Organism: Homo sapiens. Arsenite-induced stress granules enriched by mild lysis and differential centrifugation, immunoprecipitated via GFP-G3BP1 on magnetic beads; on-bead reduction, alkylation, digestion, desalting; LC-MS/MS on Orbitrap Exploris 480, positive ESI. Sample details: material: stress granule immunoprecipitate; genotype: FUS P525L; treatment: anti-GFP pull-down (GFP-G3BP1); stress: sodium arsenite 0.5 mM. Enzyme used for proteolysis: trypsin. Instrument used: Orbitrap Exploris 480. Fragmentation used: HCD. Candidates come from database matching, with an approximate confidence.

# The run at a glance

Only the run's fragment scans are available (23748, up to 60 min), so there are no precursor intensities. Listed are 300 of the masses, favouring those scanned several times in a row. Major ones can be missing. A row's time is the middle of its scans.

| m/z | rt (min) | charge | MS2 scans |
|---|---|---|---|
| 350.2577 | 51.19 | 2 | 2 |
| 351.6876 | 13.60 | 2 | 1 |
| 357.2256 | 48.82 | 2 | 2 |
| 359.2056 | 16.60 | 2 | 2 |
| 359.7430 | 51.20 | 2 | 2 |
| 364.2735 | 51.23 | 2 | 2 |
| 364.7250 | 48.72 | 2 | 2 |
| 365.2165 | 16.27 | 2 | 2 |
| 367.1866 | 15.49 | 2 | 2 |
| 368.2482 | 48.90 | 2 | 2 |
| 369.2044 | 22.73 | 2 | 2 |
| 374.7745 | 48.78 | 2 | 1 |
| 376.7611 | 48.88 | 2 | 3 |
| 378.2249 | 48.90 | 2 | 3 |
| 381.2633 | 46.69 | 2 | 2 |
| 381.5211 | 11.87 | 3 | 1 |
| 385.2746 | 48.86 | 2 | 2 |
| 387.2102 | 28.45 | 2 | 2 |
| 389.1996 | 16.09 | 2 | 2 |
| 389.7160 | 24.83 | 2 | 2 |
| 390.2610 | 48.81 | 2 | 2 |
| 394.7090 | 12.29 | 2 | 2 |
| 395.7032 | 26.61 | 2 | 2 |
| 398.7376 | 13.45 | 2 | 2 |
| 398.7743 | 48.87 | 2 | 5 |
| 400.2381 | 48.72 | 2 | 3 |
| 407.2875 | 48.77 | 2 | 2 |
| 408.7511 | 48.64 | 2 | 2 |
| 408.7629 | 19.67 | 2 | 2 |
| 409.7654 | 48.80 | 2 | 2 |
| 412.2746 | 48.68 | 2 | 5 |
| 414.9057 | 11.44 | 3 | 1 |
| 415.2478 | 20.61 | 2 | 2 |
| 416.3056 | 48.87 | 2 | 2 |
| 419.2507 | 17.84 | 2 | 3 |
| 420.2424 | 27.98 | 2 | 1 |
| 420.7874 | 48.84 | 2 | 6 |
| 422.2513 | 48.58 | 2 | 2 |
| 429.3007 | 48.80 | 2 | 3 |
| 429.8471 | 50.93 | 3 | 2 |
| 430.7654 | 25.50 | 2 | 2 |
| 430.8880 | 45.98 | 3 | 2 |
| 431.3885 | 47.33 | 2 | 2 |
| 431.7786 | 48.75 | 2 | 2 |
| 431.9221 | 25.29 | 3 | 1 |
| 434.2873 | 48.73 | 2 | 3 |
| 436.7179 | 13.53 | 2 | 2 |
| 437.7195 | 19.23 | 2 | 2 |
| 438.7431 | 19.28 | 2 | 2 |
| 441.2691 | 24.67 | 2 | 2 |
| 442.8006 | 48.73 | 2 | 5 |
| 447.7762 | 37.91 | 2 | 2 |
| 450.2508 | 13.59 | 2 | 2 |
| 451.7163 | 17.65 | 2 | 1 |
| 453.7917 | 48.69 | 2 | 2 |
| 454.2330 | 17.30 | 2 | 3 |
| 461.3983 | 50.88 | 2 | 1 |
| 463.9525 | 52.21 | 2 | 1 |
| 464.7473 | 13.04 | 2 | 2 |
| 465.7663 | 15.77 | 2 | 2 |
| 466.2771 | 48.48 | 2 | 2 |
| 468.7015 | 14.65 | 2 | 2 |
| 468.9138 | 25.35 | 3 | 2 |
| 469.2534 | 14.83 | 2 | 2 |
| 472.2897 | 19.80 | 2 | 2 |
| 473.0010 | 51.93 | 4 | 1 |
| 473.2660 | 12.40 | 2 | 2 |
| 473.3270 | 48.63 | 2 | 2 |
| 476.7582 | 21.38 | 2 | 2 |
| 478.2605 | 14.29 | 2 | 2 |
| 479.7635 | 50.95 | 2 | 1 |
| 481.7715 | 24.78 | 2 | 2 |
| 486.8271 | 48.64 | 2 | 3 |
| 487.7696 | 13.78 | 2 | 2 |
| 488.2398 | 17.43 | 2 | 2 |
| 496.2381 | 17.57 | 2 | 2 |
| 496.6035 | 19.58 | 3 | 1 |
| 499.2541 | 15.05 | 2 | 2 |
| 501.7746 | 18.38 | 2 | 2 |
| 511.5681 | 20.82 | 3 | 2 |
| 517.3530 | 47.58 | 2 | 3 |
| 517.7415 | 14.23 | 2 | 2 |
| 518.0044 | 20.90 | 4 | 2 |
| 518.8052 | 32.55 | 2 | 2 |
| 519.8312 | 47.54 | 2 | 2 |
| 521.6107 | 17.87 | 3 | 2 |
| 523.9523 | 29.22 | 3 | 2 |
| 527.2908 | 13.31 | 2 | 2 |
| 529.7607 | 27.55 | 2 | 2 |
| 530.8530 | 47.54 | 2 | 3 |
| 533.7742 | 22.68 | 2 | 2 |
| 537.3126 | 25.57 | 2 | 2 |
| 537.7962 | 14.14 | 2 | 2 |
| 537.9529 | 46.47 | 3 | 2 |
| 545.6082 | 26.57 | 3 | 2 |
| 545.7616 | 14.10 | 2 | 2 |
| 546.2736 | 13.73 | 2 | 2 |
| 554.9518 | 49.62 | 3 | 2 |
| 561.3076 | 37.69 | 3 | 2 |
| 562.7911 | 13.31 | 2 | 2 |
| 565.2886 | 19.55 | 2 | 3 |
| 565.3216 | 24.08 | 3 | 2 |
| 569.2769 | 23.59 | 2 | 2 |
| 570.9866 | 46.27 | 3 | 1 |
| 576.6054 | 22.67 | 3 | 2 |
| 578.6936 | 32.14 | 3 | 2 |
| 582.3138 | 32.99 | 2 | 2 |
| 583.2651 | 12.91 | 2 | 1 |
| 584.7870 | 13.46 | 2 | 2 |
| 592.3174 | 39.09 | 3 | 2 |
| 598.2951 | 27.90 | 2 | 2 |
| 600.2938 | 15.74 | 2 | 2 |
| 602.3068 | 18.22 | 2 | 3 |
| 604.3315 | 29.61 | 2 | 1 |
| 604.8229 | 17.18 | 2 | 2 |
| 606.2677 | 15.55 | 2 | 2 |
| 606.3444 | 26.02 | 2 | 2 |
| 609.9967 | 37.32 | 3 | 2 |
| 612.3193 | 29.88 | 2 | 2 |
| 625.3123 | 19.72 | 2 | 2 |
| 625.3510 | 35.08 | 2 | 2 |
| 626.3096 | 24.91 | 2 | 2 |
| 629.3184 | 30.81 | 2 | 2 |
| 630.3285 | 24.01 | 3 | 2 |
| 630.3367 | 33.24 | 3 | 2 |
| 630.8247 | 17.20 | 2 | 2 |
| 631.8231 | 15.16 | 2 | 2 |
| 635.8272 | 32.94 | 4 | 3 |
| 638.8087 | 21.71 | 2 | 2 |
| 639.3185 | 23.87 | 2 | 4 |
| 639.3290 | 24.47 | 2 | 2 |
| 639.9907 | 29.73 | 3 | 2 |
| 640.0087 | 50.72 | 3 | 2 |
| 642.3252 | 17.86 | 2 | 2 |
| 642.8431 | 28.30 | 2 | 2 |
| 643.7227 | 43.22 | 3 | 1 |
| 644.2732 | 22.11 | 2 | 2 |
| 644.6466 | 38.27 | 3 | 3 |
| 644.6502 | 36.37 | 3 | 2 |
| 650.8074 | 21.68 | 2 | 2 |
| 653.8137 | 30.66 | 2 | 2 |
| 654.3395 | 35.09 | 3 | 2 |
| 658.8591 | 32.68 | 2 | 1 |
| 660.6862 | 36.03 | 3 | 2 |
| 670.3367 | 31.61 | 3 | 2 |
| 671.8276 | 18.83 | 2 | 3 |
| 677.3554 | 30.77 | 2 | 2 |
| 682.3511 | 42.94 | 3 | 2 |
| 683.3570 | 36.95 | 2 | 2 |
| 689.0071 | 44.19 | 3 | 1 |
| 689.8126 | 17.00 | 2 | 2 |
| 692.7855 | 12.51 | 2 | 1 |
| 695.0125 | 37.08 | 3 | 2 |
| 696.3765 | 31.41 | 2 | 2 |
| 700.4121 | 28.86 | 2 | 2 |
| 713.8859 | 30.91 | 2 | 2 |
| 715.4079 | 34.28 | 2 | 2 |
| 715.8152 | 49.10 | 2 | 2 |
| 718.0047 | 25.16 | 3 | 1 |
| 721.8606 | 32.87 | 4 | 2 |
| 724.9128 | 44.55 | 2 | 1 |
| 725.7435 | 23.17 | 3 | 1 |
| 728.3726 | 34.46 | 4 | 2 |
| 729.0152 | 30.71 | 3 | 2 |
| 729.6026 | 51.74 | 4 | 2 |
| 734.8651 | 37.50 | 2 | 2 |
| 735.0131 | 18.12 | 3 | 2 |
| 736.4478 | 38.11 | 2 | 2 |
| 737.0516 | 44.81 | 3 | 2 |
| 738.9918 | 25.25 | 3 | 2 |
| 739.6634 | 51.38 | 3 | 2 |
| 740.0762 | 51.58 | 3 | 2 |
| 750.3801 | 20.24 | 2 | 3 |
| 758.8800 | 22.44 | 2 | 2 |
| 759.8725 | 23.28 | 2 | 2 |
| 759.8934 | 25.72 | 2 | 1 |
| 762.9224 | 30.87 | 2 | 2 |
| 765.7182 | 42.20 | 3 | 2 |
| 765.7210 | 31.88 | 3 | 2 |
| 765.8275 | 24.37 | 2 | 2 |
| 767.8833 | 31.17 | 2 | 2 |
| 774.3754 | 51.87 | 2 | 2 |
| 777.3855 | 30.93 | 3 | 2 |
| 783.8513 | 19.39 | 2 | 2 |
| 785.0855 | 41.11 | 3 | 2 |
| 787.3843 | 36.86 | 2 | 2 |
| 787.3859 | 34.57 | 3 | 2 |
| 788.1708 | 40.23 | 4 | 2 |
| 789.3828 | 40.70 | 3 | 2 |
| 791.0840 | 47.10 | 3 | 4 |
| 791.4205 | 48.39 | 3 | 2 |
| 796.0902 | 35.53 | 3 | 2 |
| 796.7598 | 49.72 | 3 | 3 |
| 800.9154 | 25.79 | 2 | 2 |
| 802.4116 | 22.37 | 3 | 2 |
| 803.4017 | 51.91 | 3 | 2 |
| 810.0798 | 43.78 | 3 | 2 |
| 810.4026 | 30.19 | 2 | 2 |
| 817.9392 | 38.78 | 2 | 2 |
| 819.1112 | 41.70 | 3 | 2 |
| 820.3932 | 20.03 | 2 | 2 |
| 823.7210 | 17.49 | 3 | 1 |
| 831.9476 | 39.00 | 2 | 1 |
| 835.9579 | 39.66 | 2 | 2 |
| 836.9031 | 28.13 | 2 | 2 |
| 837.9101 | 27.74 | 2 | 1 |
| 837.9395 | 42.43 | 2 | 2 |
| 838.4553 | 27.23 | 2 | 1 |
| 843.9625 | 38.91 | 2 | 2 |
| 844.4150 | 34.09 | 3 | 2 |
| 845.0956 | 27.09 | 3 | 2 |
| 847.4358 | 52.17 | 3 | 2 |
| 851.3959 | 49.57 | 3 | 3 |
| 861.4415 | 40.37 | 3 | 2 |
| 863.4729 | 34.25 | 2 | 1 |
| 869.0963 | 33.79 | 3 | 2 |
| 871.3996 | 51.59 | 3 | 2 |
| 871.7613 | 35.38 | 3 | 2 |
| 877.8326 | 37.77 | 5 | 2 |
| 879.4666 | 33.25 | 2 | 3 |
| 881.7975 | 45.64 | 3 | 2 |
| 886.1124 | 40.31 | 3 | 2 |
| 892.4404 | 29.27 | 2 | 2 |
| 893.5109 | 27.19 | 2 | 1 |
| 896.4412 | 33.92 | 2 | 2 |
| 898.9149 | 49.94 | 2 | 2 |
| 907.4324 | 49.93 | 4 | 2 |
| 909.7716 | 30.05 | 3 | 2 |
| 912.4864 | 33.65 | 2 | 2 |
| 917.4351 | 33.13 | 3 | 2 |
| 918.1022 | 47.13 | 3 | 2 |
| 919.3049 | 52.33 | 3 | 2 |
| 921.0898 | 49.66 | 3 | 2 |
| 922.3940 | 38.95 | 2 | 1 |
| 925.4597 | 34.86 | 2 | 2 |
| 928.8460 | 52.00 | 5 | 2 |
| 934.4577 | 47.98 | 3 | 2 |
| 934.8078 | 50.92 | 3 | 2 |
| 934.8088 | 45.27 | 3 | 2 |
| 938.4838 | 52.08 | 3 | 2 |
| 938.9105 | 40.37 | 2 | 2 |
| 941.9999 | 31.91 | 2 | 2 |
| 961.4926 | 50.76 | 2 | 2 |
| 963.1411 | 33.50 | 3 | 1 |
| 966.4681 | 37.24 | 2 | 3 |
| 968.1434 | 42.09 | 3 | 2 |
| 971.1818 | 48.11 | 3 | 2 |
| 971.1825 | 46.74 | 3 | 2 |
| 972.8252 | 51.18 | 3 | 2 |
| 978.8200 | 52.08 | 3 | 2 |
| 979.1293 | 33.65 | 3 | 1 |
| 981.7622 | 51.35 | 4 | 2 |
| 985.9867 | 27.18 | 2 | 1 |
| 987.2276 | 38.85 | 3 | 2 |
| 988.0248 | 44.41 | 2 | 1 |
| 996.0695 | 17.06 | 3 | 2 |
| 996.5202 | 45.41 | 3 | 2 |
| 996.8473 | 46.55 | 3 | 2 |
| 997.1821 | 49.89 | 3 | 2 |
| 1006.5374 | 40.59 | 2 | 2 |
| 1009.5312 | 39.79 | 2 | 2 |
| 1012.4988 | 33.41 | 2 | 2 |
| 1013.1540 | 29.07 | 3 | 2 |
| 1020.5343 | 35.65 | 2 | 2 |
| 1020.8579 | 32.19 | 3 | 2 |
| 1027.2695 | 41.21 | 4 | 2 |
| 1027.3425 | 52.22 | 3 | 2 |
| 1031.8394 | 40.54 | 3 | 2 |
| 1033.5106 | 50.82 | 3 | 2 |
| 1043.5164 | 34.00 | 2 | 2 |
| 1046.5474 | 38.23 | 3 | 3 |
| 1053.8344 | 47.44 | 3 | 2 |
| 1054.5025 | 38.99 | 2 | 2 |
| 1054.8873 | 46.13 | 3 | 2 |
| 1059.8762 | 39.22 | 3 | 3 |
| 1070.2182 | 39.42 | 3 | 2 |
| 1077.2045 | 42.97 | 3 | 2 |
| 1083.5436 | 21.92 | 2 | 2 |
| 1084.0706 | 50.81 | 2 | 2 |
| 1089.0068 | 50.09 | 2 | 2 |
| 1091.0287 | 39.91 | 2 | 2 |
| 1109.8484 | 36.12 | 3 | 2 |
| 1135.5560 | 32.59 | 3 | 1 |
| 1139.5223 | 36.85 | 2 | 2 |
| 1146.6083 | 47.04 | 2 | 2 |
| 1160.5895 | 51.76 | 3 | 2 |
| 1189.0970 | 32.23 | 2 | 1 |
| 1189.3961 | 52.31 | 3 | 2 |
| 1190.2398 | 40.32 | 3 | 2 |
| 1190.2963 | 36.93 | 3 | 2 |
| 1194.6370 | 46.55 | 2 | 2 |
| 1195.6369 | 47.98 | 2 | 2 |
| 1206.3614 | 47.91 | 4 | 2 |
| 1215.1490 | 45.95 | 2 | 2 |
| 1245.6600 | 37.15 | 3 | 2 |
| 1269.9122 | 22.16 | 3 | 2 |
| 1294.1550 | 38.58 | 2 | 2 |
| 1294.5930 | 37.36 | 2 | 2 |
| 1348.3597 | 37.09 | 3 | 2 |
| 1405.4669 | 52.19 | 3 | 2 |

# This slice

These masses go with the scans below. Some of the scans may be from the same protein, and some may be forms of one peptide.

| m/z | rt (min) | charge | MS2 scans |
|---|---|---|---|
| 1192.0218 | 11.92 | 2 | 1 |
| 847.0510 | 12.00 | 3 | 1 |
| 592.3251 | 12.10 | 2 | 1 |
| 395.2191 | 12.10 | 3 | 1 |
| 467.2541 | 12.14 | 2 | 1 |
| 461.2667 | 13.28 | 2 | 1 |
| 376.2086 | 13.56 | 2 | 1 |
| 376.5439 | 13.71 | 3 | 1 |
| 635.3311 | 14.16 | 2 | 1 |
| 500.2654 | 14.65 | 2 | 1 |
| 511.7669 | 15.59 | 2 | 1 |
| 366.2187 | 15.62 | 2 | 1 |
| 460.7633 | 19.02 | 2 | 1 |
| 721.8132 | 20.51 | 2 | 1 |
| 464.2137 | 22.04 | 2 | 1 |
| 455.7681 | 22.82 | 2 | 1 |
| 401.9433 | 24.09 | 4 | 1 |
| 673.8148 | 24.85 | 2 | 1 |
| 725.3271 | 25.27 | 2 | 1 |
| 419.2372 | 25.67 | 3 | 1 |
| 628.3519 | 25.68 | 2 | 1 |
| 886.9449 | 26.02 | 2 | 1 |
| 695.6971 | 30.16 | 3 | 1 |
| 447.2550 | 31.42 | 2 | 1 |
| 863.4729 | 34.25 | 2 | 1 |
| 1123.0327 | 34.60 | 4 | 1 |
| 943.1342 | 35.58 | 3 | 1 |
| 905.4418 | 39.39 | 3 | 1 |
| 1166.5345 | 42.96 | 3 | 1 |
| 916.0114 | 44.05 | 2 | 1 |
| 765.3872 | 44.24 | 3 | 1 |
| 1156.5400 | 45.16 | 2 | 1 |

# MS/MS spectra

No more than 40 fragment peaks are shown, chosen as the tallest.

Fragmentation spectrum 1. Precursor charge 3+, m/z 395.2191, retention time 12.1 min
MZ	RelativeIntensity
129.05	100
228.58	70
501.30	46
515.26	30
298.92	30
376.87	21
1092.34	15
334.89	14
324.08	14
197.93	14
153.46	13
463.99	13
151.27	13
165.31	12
Rank 1: SRSPSPAPEKK (prob. 0.60); or something unlisted (prob. 0.40)
Annotated peaks:
501.30 y4+
515.26 b5+

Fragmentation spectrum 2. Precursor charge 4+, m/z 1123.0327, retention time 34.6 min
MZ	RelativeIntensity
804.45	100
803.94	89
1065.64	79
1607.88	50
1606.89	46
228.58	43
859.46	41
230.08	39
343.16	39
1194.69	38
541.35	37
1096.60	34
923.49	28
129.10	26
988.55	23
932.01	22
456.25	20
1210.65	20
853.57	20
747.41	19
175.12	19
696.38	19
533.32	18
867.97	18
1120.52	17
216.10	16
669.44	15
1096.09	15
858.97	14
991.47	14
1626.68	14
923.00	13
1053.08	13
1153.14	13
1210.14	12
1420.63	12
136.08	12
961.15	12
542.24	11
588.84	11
Rank 1: DNILKYDEEGGGEEDQDYDLSQLQQPDTVEPDAIKPVGIR (prob. 0.90)
Annotated peaks:
175.12 y1+
541.35 y5+
669.44 y6+
853.57 y8+
1065.64 y10+
533.32 y10++
1194.69 y11+
1606.89 y15+
803.94 y15++
867.97 y16++
932.01 y17++
988.55 y18++
1096.09 y20++
1210.14 y22++
230.08 b2+
343.16 b3+
456.25 b4+
747.41 b6+
991.47 b8+
1120.52 b9+
1420.63 b13+
588.84 y11-H2O++
858.97 y16-H2O++
859.46 y16-NH3++
923.00 y17-H2O++
923.49 y17-NH3++
216.10 SQ internal
542.24 PDTVE internal
136.08 Y immonium
804.45 y15++ isotope
1210.65 y22++ isotope
1607.88 y15+ isotope

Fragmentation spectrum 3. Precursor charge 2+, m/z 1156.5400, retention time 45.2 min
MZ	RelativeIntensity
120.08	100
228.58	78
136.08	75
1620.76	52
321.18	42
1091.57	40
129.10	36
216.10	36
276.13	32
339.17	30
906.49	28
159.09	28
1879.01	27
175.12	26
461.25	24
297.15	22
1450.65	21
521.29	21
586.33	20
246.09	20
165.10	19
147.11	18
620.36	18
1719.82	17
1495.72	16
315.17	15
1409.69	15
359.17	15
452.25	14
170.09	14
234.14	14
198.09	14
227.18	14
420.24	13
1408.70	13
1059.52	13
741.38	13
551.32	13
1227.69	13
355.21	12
Rank 1: no reliable match

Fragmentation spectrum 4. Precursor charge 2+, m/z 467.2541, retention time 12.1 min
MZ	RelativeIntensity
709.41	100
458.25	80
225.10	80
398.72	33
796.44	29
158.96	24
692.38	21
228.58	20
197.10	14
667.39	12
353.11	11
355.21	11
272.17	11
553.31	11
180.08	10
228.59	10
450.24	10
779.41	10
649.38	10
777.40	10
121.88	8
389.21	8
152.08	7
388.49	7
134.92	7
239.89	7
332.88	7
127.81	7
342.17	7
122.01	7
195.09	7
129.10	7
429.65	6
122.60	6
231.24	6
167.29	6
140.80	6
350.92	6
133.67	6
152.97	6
Rank 1: HSPSPRPR (prob. 0.90)
Annotated peaks:
272.17 y2+
709.41 y6+
355.21 y6++
796.44 y7+
398.72 y7++
225.10 b2+
692.38 y6-NH3+
779.41 y7-NH3+
197.10 a2+
458.25 prec-H2O++

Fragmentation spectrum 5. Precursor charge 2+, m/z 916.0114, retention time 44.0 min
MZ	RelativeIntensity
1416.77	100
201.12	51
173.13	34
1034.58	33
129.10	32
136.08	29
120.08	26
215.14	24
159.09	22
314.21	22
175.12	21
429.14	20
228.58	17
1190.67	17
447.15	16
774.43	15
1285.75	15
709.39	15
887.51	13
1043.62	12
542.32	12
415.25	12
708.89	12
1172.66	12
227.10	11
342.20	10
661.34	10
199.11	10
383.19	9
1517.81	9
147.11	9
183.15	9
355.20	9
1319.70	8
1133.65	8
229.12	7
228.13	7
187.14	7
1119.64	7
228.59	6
Rank 1: SILTPEGVFILNLVC(cam)R (prob. 0.99)
Annotated peaks:
175.12 y1+
661.34 y5+
774.43 y6+
887.51 y7+
1034.58 y8+
1133.65 y9+
1190.67 y10+
1416.77 y12+
708.89 y12++
1517.81 y13+
201.12 b2+
314.21 b3+
415.25 b4+
173.13 a2+
187.14 LT-CO internal
199.11 TP internal
215.14 LT internal
227.10 PE internal
228.13 LN internal
383.19 PEGV internal
120.08 F immonium
709.39 y12++ isotope

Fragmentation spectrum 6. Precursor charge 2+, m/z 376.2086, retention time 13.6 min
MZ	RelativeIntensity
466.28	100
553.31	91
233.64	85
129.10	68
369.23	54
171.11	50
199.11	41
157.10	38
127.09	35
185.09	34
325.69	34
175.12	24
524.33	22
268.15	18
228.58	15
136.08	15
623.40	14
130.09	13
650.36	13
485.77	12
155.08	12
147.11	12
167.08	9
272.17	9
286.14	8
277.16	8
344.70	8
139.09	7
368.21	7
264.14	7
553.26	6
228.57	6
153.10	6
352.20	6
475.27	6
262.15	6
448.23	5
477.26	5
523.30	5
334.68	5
Rank 1: TPSPPPR (prob. 0.99)
Annotated peaks:
175.12 y1+
272.17 y2+
369.23 y3+
466.28 y4+
233.64 y4++
553.31 y5+
277.16 y5++
650.36 y6+
325.69 y6++
199.11 b2+
286.14 b3+
352.20 y3-NH3+
268.15 y5-H2O++
171.11 a2+
157.10 PS-CO internal
167.08 PS-H2O internal
185.09 PS internal

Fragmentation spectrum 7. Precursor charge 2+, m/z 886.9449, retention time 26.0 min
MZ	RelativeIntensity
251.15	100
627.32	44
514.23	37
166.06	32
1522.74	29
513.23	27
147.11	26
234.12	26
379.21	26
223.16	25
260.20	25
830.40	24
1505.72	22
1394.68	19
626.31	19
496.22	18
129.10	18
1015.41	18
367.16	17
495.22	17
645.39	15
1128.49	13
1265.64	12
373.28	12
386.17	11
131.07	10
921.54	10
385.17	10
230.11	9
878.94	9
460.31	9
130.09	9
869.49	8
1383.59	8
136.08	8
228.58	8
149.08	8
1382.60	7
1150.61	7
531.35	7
Rank 1: LHQEDNDYINASLIK (prob. 0.99)
Annotated peaks:
147.11 y1+
260.20 y2+
373.28 y3+
460.31 y4+
531.35 y5+
645.39 y6+
921.54 y8+
1150.61 y10+
1265.64 y11+
1394.68 y12+
1522.74 y13+
830.40 y14++
251.15 b2+
379.21 b3+
1015.41 b8+
1128.49 b9+
129.10 y1-H2O+
130.09 y1-NH3+
1505.72 y13-NH3+
1382.60 b12-H2O+
1383.59 b12-NH3+
223.16 a2+
136.08 Y immonium

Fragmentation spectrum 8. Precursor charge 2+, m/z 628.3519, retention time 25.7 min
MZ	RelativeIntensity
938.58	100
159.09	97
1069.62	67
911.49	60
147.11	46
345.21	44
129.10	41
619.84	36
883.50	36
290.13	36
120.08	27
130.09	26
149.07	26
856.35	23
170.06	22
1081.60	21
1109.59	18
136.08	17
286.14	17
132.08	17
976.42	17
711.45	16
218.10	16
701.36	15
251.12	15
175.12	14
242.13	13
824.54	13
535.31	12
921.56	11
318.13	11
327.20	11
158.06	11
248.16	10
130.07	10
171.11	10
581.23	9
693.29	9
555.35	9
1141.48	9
Rank 1: WMNIRPLPTK (prob. 0.99)
Annotated peaks:
147.11 y1+
248.16 y2+
345.21 y3+
555.35 y5+
711.45 y6+
824.54 y7+
938.58 y8+
1069.62 y9+
535.31 y9++
318.13 b2+
701.36 b5+
911.49 b7+
1109.59 b9+
129.10 y1-H2O+
130.09 y1-NH3+
327.20 y3-H2O+
921.56 y8-NH3+
290.13 a2+
883.50 a7+
1081.60 a9+
619.84 prec-NH3++
159.09 W immonium
Probably mixed in: LGDLYEEEMR, 2+, precursor 627.79. Ions: b2+ 171.11, y1+ 175.12, b3+ 286.14, y5+ 693.29, y6+ 856.35, y9+ 1141.48

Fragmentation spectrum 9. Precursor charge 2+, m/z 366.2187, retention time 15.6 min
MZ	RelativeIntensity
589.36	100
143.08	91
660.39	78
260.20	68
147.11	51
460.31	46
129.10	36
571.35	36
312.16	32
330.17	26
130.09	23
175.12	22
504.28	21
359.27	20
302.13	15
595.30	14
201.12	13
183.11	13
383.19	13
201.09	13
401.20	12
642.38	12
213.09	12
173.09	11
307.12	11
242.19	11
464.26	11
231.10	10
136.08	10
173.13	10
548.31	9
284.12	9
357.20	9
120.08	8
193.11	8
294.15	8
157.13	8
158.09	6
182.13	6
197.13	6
Rank 1: AAETVLK (prob. 0.99)
Annotated peaks:
147.11 y1+
260.20 y2+
359.27 y3+
460.31 y4+
589.36 y5+
660.39 y6+
143.08 b2+
129.10 y1-H2O+
130.09 y1-NH3+
242.19 y2-H2O+
571.35 y5-H2O+
642.38 y6-H2O+
173.09 AE-CO internal
173.13 TV-CO internal
183.11 TV-H2O internal
201.09 AE internal
201.12 TV internal
213.09 ET-H2O internal
231.10 ET internal
284.12 AET-H2O internal
302.13 AET internal
312.16 ETV-H2O internal
330.17 ETV internal
401.20 AETV internal

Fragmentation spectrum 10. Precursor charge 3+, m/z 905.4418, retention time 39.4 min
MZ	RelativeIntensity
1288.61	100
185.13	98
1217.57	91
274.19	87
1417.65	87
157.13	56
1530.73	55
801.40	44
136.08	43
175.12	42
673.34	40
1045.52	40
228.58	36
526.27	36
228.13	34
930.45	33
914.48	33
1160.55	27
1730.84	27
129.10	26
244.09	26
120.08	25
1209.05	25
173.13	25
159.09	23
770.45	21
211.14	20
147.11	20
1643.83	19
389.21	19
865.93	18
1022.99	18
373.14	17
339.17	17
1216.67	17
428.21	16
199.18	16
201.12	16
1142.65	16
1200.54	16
Rank 1: IAINEENAESLLEAGDMLQFHDVR (prob. 0.99)
Annotated peaks:
175.12 y1+
274.19 y2+
389.21 y3+
526.27 y4+
673.34 y5+
801.40 y6+
914.48 y7+
1045.52 y8+
1160.55 y9+
1217.57 y10+
1288.61 y11+
1417.65 y12+
1530.73 y13+
1643.83 y14+
1730.84 y15+
865.93 y15++
930.45 y16++
1022.99 y18++
1209.05 y21++
185.13 b2+
1200.54 y10-NH3+
157.13 a2+
173.13 SL-CO internal
201.12 SL internal
228.13 IN internal
244.09 NE internal
373.14 NEE internal
428.21 AINE internal
120.08 F immonium

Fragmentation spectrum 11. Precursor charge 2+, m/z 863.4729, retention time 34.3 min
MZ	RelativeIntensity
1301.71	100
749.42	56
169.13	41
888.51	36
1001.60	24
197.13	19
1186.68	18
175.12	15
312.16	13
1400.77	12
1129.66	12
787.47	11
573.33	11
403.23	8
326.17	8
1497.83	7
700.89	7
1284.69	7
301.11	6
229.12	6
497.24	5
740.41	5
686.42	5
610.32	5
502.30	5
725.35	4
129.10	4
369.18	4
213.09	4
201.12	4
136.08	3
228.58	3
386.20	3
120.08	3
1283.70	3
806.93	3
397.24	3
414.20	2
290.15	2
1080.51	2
Rank 1: IDPVN(deam)GQITTIAVLDR (prob. 0.99)
Annotated peaks:
175.12 y1+
290.15 y2+
403.23 y3+
502.30 y4+
573.33 y5+
686.42 y6+
787.47 y7+
888.51 y8+
1001.60 y9+
1129.66 y10+
1186.68 y11+
1301.71 y12+
1400.77 y13+
700.89 y13++
1497.83 y14+
749.42 y14++
806.93 y15++
229.12 b2+
326.17 b3+
725.35 b7+
386.20 y3-NH3+
1283.70 y12-H2O+
1284.69 y12-NH3+
740.41 y14-H2O++
201.12 a2+
169.13 PV-CO internal
197.13 PV internal
213.09 DP internal
301.11 N(deam)GQ internal
312.16 DPV internal
369.18 PVN(deam)G internal
414.20 N(deam)GQI internal
497.24 PVN(deam)GQ internal
610.32 PVN(deam)GQI internal

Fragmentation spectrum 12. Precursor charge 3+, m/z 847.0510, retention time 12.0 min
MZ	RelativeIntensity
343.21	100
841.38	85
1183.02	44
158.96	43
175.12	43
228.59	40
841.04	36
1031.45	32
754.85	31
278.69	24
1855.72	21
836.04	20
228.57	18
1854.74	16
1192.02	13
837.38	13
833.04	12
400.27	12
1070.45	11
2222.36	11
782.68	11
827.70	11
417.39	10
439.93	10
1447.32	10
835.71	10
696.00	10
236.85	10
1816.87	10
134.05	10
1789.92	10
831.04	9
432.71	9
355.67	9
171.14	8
Rank 1: RQNQQSSSDSGSSSSSEDERPKR (prob. 0.90)
Annotated peaks:
175.12 y1+
400.27 y3+
278.69 y4++
343.21 y5++
754.85 y14++
1192.02 y22++
1031.45 b9+
1854.74 b18+
1070.45 b20++
1183.02 b22++
841.04 prec-H2O+++
841.38 prec-NH3+++

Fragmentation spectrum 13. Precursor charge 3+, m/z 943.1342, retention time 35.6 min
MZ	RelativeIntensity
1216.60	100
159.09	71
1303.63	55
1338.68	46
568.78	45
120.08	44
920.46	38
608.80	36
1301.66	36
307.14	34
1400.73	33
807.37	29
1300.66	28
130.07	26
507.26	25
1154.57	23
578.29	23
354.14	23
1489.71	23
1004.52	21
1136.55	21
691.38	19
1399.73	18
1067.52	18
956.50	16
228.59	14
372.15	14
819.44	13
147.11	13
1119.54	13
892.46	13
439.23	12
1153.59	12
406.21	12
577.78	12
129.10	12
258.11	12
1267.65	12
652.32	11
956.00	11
Rank 1: LQGHQDQIFSLAWSPDGQQLATVC(cam)K (prob. 0.99)
Annotated peaks:
147.11 y1+
307.14 y2+
406.21 y3+
507.26 y4+
578.29 y5+
691.38 y6+
819.44 y7+
1004.52 y9+
1119.54 y10+
1216.60 y11+
608.80 y11++
1303.63 y12+
652.32 y12++
1489.71 y13+
807.37 b7+
920.46 b8+
1067.52 b9+
577.78 b10++
1267.65 b11+
1338.68 b12+
129.10 y1-H2O+
1136.55 b10-H2O+
568.78 b10-H2O++
892.46 a8+
372.15 QDQ internal
120.08 F immonium
159.09 W immonium

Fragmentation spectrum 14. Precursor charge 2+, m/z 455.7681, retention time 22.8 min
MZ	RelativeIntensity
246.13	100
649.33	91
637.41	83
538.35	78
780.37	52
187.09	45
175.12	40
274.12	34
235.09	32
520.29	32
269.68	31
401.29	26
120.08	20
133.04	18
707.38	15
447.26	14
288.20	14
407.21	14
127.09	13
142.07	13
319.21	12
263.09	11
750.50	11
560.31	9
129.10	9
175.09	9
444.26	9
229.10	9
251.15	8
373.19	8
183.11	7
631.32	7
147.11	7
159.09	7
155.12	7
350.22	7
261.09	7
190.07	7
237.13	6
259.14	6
Rank 1: C(cam)LVHILR (prob. 0.99)
Annotated peaks:
175.12 y1+
288.20 y2+
401.29 y3+
538.35 y4+
269.68 y4++
637.41 y5+
319.21 y5++
750.50 y6+
274.12 b2+
373.19 b3+
133.04 a1+
246.13 a2+
447.26 prec-NH3++
237.13 VH internal
251.15 HI internal
350.22 LVH internal
Probably mixed in: MMEIMTR, 2+, precursor 456.21. Ions: b2+ 263.09, y3+ 407.21, y4+ 520.29, y5+ 649.33, y6+ 780.37

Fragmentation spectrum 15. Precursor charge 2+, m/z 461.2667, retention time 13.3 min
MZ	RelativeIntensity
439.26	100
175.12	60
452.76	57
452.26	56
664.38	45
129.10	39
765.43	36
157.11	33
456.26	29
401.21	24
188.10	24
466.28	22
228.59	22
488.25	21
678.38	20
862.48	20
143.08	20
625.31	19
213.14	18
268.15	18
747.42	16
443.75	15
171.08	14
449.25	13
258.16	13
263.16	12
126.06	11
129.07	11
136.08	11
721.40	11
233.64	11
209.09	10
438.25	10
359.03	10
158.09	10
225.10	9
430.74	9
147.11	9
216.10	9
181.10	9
Rank 1: RTPTPPPR (prob. 0.99)
Annotated peaks:
175.12 y1+
466.28 y4+
233.64 y4++
664.38 y6+
765.43 y7+
258.16 b2+
456.26 b4+
747.42 b7+
157.11 y1-H2O+
158.09 y1-NH3+
449.25 y4-NH3+
438.25 b4-H2O+
268.15 b5-H2O++
452.26 prec-H2O++
452.76 prec-NH3++

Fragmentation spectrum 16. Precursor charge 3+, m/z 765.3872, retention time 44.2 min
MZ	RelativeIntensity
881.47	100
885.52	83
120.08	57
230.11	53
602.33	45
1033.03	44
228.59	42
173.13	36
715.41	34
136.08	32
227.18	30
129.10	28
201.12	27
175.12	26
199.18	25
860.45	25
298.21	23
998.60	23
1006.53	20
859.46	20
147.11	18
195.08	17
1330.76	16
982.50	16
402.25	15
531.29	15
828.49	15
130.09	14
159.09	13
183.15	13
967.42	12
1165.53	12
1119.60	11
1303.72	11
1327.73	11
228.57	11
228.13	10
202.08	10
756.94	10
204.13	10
Rank 1: TQTSDPAMLPTMIGLLAEAGVR and a sodium ion in place of a proton (+21.982 Da), position not fixed by the fragments (prob. 0.90)
Annotated peaks:
175.12 y1+
402.25 y4+
531.29 y5+
602.33 y6+
715.41 y7+
828.49 y8+
885.52 y9+
998.60 y10+
1327.73 y13+
982.50 y19++
1033.03 y20++
230.11 b2+
967.42 b9+
1165.53 b11+
228.13 AGV internal
298.21 LLA internal

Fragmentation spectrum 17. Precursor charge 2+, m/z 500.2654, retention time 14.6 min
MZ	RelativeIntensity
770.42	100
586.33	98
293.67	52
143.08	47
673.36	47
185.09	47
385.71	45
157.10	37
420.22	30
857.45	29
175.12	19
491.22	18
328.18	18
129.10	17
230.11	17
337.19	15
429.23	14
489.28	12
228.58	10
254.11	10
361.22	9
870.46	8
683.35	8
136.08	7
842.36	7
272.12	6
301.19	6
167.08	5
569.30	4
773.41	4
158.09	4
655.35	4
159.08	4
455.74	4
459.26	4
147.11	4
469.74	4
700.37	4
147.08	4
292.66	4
Rank 1: AASPSPQSVR (prob. 0.99)
Annotated peaks:
175.12 y1+
361.22 y3+
489.28 y4+
586.33 y5+
293.67 y5++
673.36 y6+
337.19 y6++
770.42 y7+
385.71 y7++
857.45 y8+
429.23 y8++
143.08 b2+
230.11 b3+
158.09 y1-NH3+
569.30 y5-NH3+
655.35 y6-H2O+
328.18 y6-H2O++
420.22 y8-H2O++
455.74 y9-H2O++
157.10 SP-CO internal
159.08 AS internal
167.08 SP-H2O internal
185.09 SP internal
254.11 SPS-H2O internal
272.12 SPS internal

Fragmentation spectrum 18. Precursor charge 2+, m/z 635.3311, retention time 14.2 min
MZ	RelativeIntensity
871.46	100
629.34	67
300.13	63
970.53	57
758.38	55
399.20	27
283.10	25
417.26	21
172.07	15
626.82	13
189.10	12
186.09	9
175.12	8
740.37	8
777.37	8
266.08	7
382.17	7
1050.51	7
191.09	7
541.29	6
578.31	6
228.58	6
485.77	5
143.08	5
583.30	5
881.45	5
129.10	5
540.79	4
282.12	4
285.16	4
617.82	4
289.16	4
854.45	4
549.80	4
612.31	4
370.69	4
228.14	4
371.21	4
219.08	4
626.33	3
Rank 1: NGQVIEPDKNR (prob. 0.99)
Annotated peaks:
175.12 y1+
289.16 y2+
417.26 y3+
629.34 y5+
758.38 y6+
871.46 y7+
970.53 y8+
485.77 y8++
549.80 y9++
578.31 y10++
172.07 b2+
300.13 b3+
399.20 b4+
612.31 y5-NH3+
740.37 y6-H2O+
370.69 y6-H2O++
854.45 y7-NH3+
540.79 y9-H2O++
541.29 y9-NH3++
282.12 b3-H2O+
283.10 b3-NH3+
382.17 b4-NH3+
371.21 a4+
626.33 prec-H2O++
626.82 prec-NH3++
186.09 GQ internal
228.14 QV internal
285.16 GQV internal

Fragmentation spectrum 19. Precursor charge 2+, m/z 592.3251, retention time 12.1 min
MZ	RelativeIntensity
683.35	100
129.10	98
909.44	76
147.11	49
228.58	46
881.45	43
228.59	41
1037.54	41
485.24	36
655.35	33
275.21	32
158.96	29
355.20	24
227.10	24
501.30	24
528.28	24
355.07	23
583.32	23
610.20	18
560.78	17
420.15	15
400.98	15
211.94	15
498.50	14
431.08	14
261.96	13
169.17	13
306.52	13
Rank 1: SRSPSPAPEKK (prob. 0.90)
Annotated peaks:
147.11 y1+
275.21 y2+
501.30 y4+
683.35 b7+
909.44 b9+
1037.54 b10+
129.10 y1-H2O+
655.35 a7+
881.45 a9+
583.32 prec-H2O++
355.20 PEK internal

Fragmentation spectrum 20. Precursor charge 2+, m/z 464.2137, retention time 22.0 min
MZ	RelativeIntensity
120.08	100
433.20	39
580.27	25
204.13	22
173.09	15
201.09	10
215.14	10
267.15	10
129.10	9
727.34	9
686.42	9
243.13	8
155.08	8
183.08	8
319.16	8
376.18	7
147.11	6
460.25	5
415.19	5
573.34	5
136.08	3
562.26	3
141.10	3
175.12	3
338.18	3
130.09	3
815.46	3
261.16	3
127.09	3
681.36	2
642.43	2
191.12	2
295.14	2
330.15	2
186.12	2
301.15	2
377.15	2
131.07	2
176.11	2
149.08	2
Rank 1: EAFFGGN(deam)GK (prob. 0.99)
Annotated peaks:
147.11 y1+
204.13 y2+
319.16 y3+
376.18 y4+
433.20 y5+
580.27 y6+
727.34 y7+
201.09 b2+
129.10 y1-H2O+
130.09 y1-NH3+
186.12 y2-H2O+
301.15 y3-H2O+
183.08 b2-H2O+
330.15 b3-H2O+
173.09 a2+
267.15 FF-CO internal
295.14 FF internal
377.15 FGGN(deam) internal
120.08 F immonium

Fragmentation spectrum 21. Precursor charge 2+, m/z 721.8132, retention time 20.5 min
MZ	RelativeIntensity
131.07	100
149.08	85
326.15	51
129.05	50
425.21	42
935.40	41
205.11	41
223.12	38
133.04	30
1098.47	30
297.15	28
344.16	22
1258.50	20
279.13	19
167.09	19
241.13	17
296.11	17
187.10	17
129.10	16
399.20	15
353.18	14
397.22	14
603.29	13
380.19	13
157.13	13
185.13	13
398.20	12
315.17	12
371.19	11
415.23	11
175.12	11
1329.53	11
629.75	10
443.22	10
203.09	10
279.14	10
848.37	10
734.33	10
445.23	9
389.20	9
Rank 1: IAC(cam)YSNMGFHDK (prob. 0.99)
Annotated peaks:
399.20 y3+
603.29 y5+
734.33 y6+
848.37 y7+
935.40 y8+
1098.47 y9+
1258.50 y10+
629.75 y10++
1329.53 y11+
185.13 b2+
129.10 y1-H2O+
157.13 a2+
133.04 C(cam) immonium

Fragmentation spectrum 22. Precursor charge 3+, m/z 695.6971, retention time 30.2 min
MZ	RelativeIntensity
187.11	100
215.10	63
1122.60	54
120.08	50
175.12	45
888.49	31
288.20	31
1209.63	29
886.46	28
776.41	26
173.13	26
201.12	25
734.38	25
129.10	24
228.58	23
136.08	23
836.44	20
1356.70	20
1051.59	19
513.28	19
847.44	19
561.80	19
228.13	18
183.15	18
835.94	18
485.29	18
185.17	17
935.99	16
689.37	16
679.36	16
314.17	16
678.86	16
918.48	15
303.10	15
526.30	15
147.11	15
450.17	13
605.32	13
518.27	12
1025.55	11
Rank 1: DVVTSVQFSPHGNLLASASR (prob. 0.90)
Annotated peaks:
175.12 y1+
888.49 y9+
1025.55 y10+
513.28 y10++
1122.60 y11+
561.80 y11++
1209.63 y12+
605.32 y12++
1356.70 y13+
678.86 y13++
835.94 y16++
886.46 y17++
935.99 y18++
215.10 b2+
314.17 b3+
734.38 y14-NH3++
187.11 a2+
173.13 VT-CO internal
201.12 VT internal
228.13 VQ internal
120.08 F immonium
679.36 y13++ isotope
836.44 y16++ isotope

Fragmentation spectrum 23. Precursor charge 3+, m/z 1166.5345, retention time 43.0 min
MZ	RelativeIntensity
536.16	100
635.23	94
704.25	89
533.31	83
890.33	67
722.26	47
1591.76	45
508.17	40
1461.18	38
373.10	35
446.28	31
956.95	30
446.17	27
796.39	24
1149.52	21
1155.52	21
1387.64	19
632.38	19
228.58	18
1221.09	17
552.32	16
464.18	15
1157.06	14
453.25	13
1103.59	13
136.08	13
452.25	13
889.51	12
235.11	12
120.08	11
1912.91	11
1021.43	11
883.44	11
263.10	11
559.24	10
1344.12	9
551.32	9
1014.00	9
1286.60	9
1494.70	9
Rank 1: DFNSIFSDMGAWTLPSHPPELPGPESETPGER (prob. 0.90)
Annotated peaks:
1155.52 y11+
1494.70 y14+
1591.76 y15+
796.39 y15++
1912.91 y18+
956.95 y18++
1157.06 y21++
1221.09 y23++
1286.60 y24++
1344.12 y25++
1387.64 y26++
1461.18 y27++
263.10 b2+
464.18 b4+
446.17 b4-H2O+
559.24 b5-H2O+
235.11 a2+
120.08 F immonium

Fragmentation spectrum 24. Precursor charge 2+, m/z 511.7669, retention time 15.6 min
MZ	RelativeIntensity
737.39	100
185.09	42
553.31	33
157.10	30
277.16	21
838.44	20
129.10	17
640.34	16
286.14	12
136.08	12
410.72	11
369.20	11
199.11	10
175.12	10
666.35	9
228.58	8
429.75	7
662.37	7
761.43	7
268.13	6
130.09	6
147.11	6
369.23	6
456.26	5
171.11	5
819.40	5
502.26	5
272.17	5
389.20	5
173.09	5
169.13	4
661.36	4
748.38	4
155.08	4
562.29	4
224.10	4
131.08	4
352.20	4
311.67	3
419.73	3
Rank 1: SPTPSPSPPR (prob. 0.99)
Annotated peaks:
175.12 y1+
272.17 y2+
369.23 y3+
456.26 y4+
553.31 y5+
277.16 y5++
640.34 y6+
737.39 y7+
369.20 y7++
838.44 y8+
419.73 y8++
185.09 b2+
286.14 b3+
352.20 y3-NH3+
311.67 y6-H2O++
410.72 y8-H2O++
268.13 b3-H2O+
157.10 a2+
171.11 PT-CO internal
199.11 PT internal

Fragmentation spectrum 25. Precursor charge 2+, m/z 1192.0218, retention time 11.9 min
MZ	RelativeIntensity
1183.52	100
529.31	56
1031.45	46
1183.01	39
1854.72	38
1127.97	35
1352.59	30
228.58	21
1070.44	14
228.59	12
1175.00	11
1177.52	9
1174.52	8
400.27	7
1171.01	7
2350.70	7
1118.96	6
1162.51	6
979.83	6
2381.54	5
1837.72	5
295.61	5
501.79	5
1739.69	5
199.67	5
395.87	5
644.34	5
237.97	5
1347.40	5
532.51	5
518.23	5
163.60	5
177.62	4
Compared with scan 12, the neutral mass is about 156.10 Da lighter. The peaks in common include that scan's b9+, b18+ and b20++.
Rank 1: RQNQQSSSDSGSSSSSEDERPK (prob. 0.90)
Annotated peaks:
400.27 y3+
529.31 y4+
644.34 y5+
1352.59 y13+
1031.45 b9+
1739.69 b17+
1854.72 b18+
1070.44 b20++
1118.96 b21++
1837.72 b18-NH3+
1183.01 prec-H2O++
1183.52 prec-NH3++

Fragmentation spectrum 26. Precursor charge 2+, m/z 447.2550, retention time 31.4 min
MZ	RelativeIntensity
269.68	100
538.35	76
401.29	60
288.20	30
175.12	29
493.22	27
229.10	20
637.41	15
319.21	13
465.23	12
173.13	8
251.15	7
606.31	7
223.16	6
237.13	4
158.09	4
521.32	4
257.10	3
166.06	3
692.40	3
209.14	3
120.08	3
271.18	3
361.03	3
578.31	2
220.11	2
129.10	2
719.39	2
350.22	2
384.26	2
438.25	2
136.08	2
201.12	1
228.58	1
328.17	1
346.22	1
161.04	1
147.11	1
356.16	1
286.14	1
Compared with scan 14, this peptide measures about 17.03 Da lighter. The peaks in common include scan 14's y1+, y2+, y3+, y4+, y4++, y5+ and y5++. Shifted by that mass: that scan's b2+ to 257.10, b3+ to 356.16.
Rank 1: C(pyrocam)LVHILR (prob. 0.75); or something unlisted (prob. 0.25)
Annotated peaks:
175.12 y1+
288.20 y2+
401.29 y3+
538.35 y4+
269.68 y4++
637.41 y5+
319.21 y5++
257.10 b2+
356.16 b3+
493.22 b4+
606.31 b5+
719.39 b6+
158.09 y1-NH3+
271.18 y2-NH3+
384.26 y3-NH3+
521.32 y4-NH3+
229.10 a2+
328.17 a3+
465.23 a4+
578.31 a5+
438.25 prec-H2O++
209.14 VH-CO internal
223.16 HI-CO internal
237.13 VH internal
251.15 HI internal
350.22 LVH internal

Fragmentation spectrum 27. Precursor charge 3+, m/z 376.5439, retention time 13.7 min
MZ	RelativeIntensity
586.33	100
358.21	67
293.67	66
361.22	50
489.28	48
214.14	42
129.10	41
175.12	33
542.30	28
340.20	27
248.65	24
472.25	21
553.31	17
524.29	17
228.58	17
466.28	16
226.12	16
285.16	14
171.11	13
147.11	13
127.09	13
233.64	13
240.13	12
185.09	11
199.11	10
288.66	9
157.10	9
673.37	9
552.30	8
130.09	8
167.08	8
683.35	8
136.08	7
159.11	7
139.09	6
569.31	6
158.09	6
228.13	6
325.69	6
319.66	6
Against scan 17, this peptide measures about 128.09 Da heavier. The peaks in common include that scan's y1+, y3+, y4+, y5+, y5++ and y6+. Shifted by that mass: that scan's b3+ to 358.21 (b4+ here).
Rank 1: KAASPSPQSVR (prob. 0.99)
Annotated peaks:
175.12 y1+
361.22 y3+
489.28 y4+
586.33 y5+
293.67 y5++
673.37 y6+
358.21 b4+
228.13 b5++
542.30 b6+
158.09 y1-NH3+
472.25 y4-NH3+
569.31 y5-NH3+
285.16 y5-NH3++
127.09 b3-H2O++
340.20 b4-H2O+
524.29 b6-H2O+
157.10 SP-CO internal
167.08 SP-H2O internal
185.09 SP internal
226.12 PQ internal

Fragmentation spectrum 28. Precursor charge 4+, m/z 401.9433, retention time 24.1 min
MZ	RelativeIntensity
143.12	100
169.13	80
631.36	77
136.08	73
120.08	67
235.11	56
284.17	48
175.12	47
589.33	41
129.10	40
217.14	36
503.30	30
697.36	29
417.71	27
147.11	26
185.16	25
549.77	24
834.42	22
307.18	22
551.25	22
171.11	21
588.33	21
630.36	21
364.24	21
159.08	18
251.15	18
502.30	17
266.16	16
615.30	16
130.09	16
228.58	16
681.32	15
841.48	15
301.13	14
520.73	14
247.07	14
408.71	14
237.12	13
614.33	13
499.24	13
Rank 1: LMDFTYHANIDHK (prob. 0.99)
Annotated peaks:
147.11 y1+
284.17 y2+
697.36 y6+
834.42 y7+
417.71 y7++
499.24 y8++
549.77 y9++
129.10 y1-H2O+
130.09 y1-NH3+
266.16 y2-H2O+
408.71 y7-H2O++
217.14 a2+
120.08 F immonium
136.08 Y immonium

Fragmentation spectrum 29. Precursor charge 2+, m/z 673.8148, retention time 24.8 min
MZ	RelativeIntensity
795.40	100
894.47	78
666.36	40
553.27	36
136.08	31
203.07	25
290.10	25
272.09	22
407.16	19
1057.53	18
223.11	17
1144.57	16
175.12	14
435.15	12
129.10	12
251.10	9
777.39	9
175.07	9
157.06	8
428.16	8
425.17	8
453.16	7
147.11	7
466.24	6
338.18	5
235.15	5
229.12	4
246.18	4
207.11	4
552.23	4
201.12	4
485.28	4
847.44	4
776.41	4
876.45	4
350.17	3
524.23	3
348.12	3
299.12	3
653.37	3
Rank 1: SDSYVELSQYR (prob. 0.99)
Annotated peaks:
175.12 y1+
338.18 y2+
466.24 y3+
553.27 y4+
666.36 y5+
795.40 y6+
894.47 y7+
1057.53 y8+
1144.57 y9+
203.07 b2+
290.10 b3+
453.16 b4+
552.23 b5+
777.39 y6-H2O+
876.45 y7-H2O+
272.09 b3-H2O+
435.15 b4-H2O+
175.07 a2+
425.17 a4+
524.23 a5+
201.12 LS internal
223.11 SY-CO internal
229.12 VE internal
251.10 SY internal
350.17 SYV internal
136.08 Y immonium

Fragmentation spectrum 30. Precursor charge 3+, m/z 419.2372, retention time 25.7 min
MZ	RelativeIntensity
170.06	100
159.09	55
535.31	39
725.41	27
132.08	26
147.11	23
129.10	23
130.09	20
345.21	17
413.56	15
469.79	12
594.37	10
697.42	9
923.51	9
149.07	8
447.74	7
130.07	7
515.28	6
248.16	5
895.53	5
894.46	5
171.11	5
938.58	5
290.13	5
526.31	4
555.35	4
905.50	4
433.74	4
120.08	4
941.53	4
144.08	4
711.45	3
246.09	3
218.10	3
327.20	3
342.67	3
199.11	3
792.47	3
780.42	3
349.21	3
The same neutral mass as scan 8, in a different charge state and at about the same time. Shared peaks include scan 8's y1+, y2+, y3+, y5+, y6+, y8+ and y9++.
Rank 1: WMNIRPLPTK (prob. 0.99)
Annotated peaks:
147.11 y1+
248.16 y2+
345.21 y3+
555.35 y5+
711.45 y6+
938.58 y8+
469.79 y8++
535.31 y9++
129.10 y1-H2O+
130.09 y1-NH3+
327.20 y3-H2O+
526.31 y9-H2O++
342.67 b5-NH3++
894.46 b7-NH3+
447.74 b7-NH3++
290.13 a2+
413.56 prec-NH3+++
171.11 PT-CO internal
199.11 PT internal
246.09 MN internal
515.28 MNIR internal
159.09 W immonium

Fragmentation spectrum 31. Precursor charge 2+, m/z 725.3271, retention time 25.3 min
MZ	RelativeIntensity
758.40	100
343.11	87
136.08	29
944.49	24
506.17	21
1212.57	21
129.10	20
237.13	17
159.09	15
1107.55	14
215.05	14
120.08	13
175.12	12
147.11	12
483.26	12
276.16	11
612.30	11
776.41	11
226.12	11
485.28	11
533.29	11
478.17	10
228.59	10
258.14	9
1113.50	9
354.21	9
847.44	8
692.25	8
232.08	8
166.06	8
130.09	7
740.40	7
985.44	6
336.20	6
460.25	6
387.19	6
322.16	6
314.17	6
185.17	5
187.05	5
Rank 1: C(pyrocam)AQYWPQKEEK (prob. 0.75); or something unlisted (prob. 0.25)
Annotated peaks:
147.11 y1+
276.16 y2+
533.29 y4+
758.40 y6+
944.49 y7+
1107.55 y8+
215.05 b2+
343.11 b3+
506.17 b4+
692.25 b5+
129.10 y1-H2O+
130.09 y1-NH3+
258.14 y2-H2O+
387.19 y3-H2O+
740.40 y6-H2O+
187.05 a2+
478.17 a4+
226.12 PQ internal
354.21 PQK internal
483.26 PQKE internal
612.30 PQKEE internal
136.08 Y immonium
159.09 W immonium

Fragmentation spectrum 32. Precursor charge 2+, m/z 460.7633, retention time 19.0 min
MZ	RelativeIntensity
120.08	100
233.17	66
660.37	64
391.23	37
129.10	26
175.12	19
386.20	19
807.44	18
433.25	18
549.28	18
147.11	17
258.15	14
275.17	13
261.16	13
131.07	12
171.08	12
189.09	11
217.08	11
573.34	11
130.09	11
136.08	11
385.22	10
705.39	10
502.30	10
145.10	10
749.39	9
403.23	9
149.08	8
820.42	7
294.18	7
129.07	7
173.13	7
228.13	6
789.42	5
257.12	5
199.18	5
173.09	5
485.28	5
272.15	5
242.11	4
Rank 1: LFSAVQQK (prob. 0.99)
Annotated peaks:
147.11 y1+
275.17 y2+
403.23 y3+
502.30 y4+
573.34 y5+
660.37 y6+
807.44 y7+
261.16 b2+
129.10 y1-H2O+
130.09 y1-NH3+
258.15 y2-NH3+
385.22 y3-H2O+
386.20 y3-NH3+
789.42 y7-H2O+
233.17 a2+
228.13 VQ internal
257.12 QQ internal
120.08 F immonium

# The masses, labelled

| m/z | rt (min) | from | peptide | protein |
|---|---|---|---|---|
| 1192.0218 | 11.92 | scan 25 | RQNQQSSSDSGSSSSSEDERPK | SRRM1 |
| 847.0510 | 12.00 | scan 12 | RQNQQSSSDSGSSSSSEDERPKR | SRRM1 |
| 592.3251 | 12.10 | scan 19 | SRSPSPAPEKK | SRRM1 |
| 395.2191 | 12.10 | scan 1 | SRSPSPAPEKK (uncertain) | SRRM1, if the peptide is right |
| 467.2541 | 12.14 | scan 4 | HSPSPRPR | SRRM1 |
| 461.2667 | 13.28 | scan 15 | RTPTPPPR | SRRM1 |
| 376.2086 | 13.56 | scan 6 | TPSPPPR | SRRM1 |
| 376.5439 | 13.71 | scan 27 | KAASPSPQSVR | SRRM1 |
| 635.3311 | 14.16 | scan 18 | NGQVIEPDKNR | ZC3H7A |
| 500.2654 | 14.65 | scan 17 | AASPSPQSVR | SRRM1 |
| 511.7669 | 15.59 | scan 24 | SPTPSPSPPR | SRRM1 |
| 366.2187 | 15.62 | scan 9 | AAETVLK | MARS1 |
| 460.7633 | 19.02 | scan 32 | LFSAVQQK | POC1B |
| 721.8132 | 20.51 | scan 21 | IAC(cam)YSNMGFHDK | ZC3H7A |
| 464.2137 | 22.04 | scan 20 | EAFFGGN(deam)GK | ZC3H7A |
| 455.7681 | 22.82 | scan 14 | C(cam)LVHILR | ZC3H7A |
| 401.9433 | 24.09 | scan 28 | LMDFTYHANIDHK | ZC3H7A |
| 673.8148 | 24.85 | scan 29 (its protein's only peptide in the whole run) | SDSYVELSQYR | NCBP2 (rests on one peptide) |
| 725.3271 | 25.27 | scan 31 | C(pyrocam)AQYWPQKEEK (uncertain) | PTPN1, if the peptide is right |
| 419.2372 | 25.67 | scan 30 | WMNIRPLPTK | ZC3H7A |
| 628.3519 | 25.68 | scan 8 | WMNIRPLPTK | ZC3H7A |
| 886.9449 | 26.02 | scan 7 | LHQEDNDYINASLIK | PTPN1 |
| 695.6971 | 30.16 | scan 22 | DVVTSVQFSPHGNLLASASR | POC1B |
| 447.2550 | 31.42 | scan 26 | C(pyrocam)LVHILR (uncertain) | ZC3H7A, if the peptide is right |
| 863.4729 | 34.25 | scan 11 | IDPVN(deam)GQITTIAVLDR | CDH2 |
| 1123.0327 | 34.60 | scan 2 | DNILKYDEEGGGEEDQDYDLSQLQQPDTVEPDAIKPVGIR | CDH2 |
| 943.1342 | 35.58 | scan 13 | LQGHQDQIFSLAWSPDGQQLATVC(cam)K | CORO7 |
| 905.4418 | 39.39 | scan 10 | IAINEENAESLLEAGDMLQFHDVR | KLHL25 |
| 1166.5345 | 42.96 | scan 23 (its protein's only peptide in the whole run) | DFNSIFSDMGAWTLPSHPPELPGPESETPGER | HAX1 (rests on one peptide) |
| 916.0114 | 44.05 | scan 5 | SILTPEGVFILNLVC(cam)R | METTL13 |
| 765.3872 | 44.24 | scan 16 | TQTSDPAMLPTMIGLLAEAGVR, carrying a sodium ion in place of a proton (+21.982 Da) at an undetermined site | PHGDH |
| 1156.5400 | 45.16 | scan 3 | unknown | - |

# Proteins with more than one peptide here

- Scans 2 and 11: 2 peptides of Cadherin-2 (CDH2, P19022). These scans cover residues 546-561 and 768-807 of its 906 residues.
- Scans 4, 6, 12, 15, 17, 19, 24, 25 and 27: 9 peptides of Serine/arginine repetitive matrix protein 1 (SRRM1, Q8IYB3). These scans cover residues 207-217, 487-509, 571-578, 581-587, 682-689, 735-745 and 791-800 of its 904 residues. Scan 1 may belong here too.
- Scans 8, 14, 18, 20, 21, 28 and 30: 6 peptides of Zinc finger CCCH domain-containing protein 7A (ZC3H7A, Q8IWR0). These scans cover residues 96-107, 457-469, 544-552, 608-614, 718-728 and 756-765 of its 971 residues. Scan 26 may belong here too.
- Scans 22 and 32: 2 peptides of POC1 centriolar protein homolog B (POC1B, Q8TC44). These scans cover residues 61-80 and 470-477 of its 478 residues.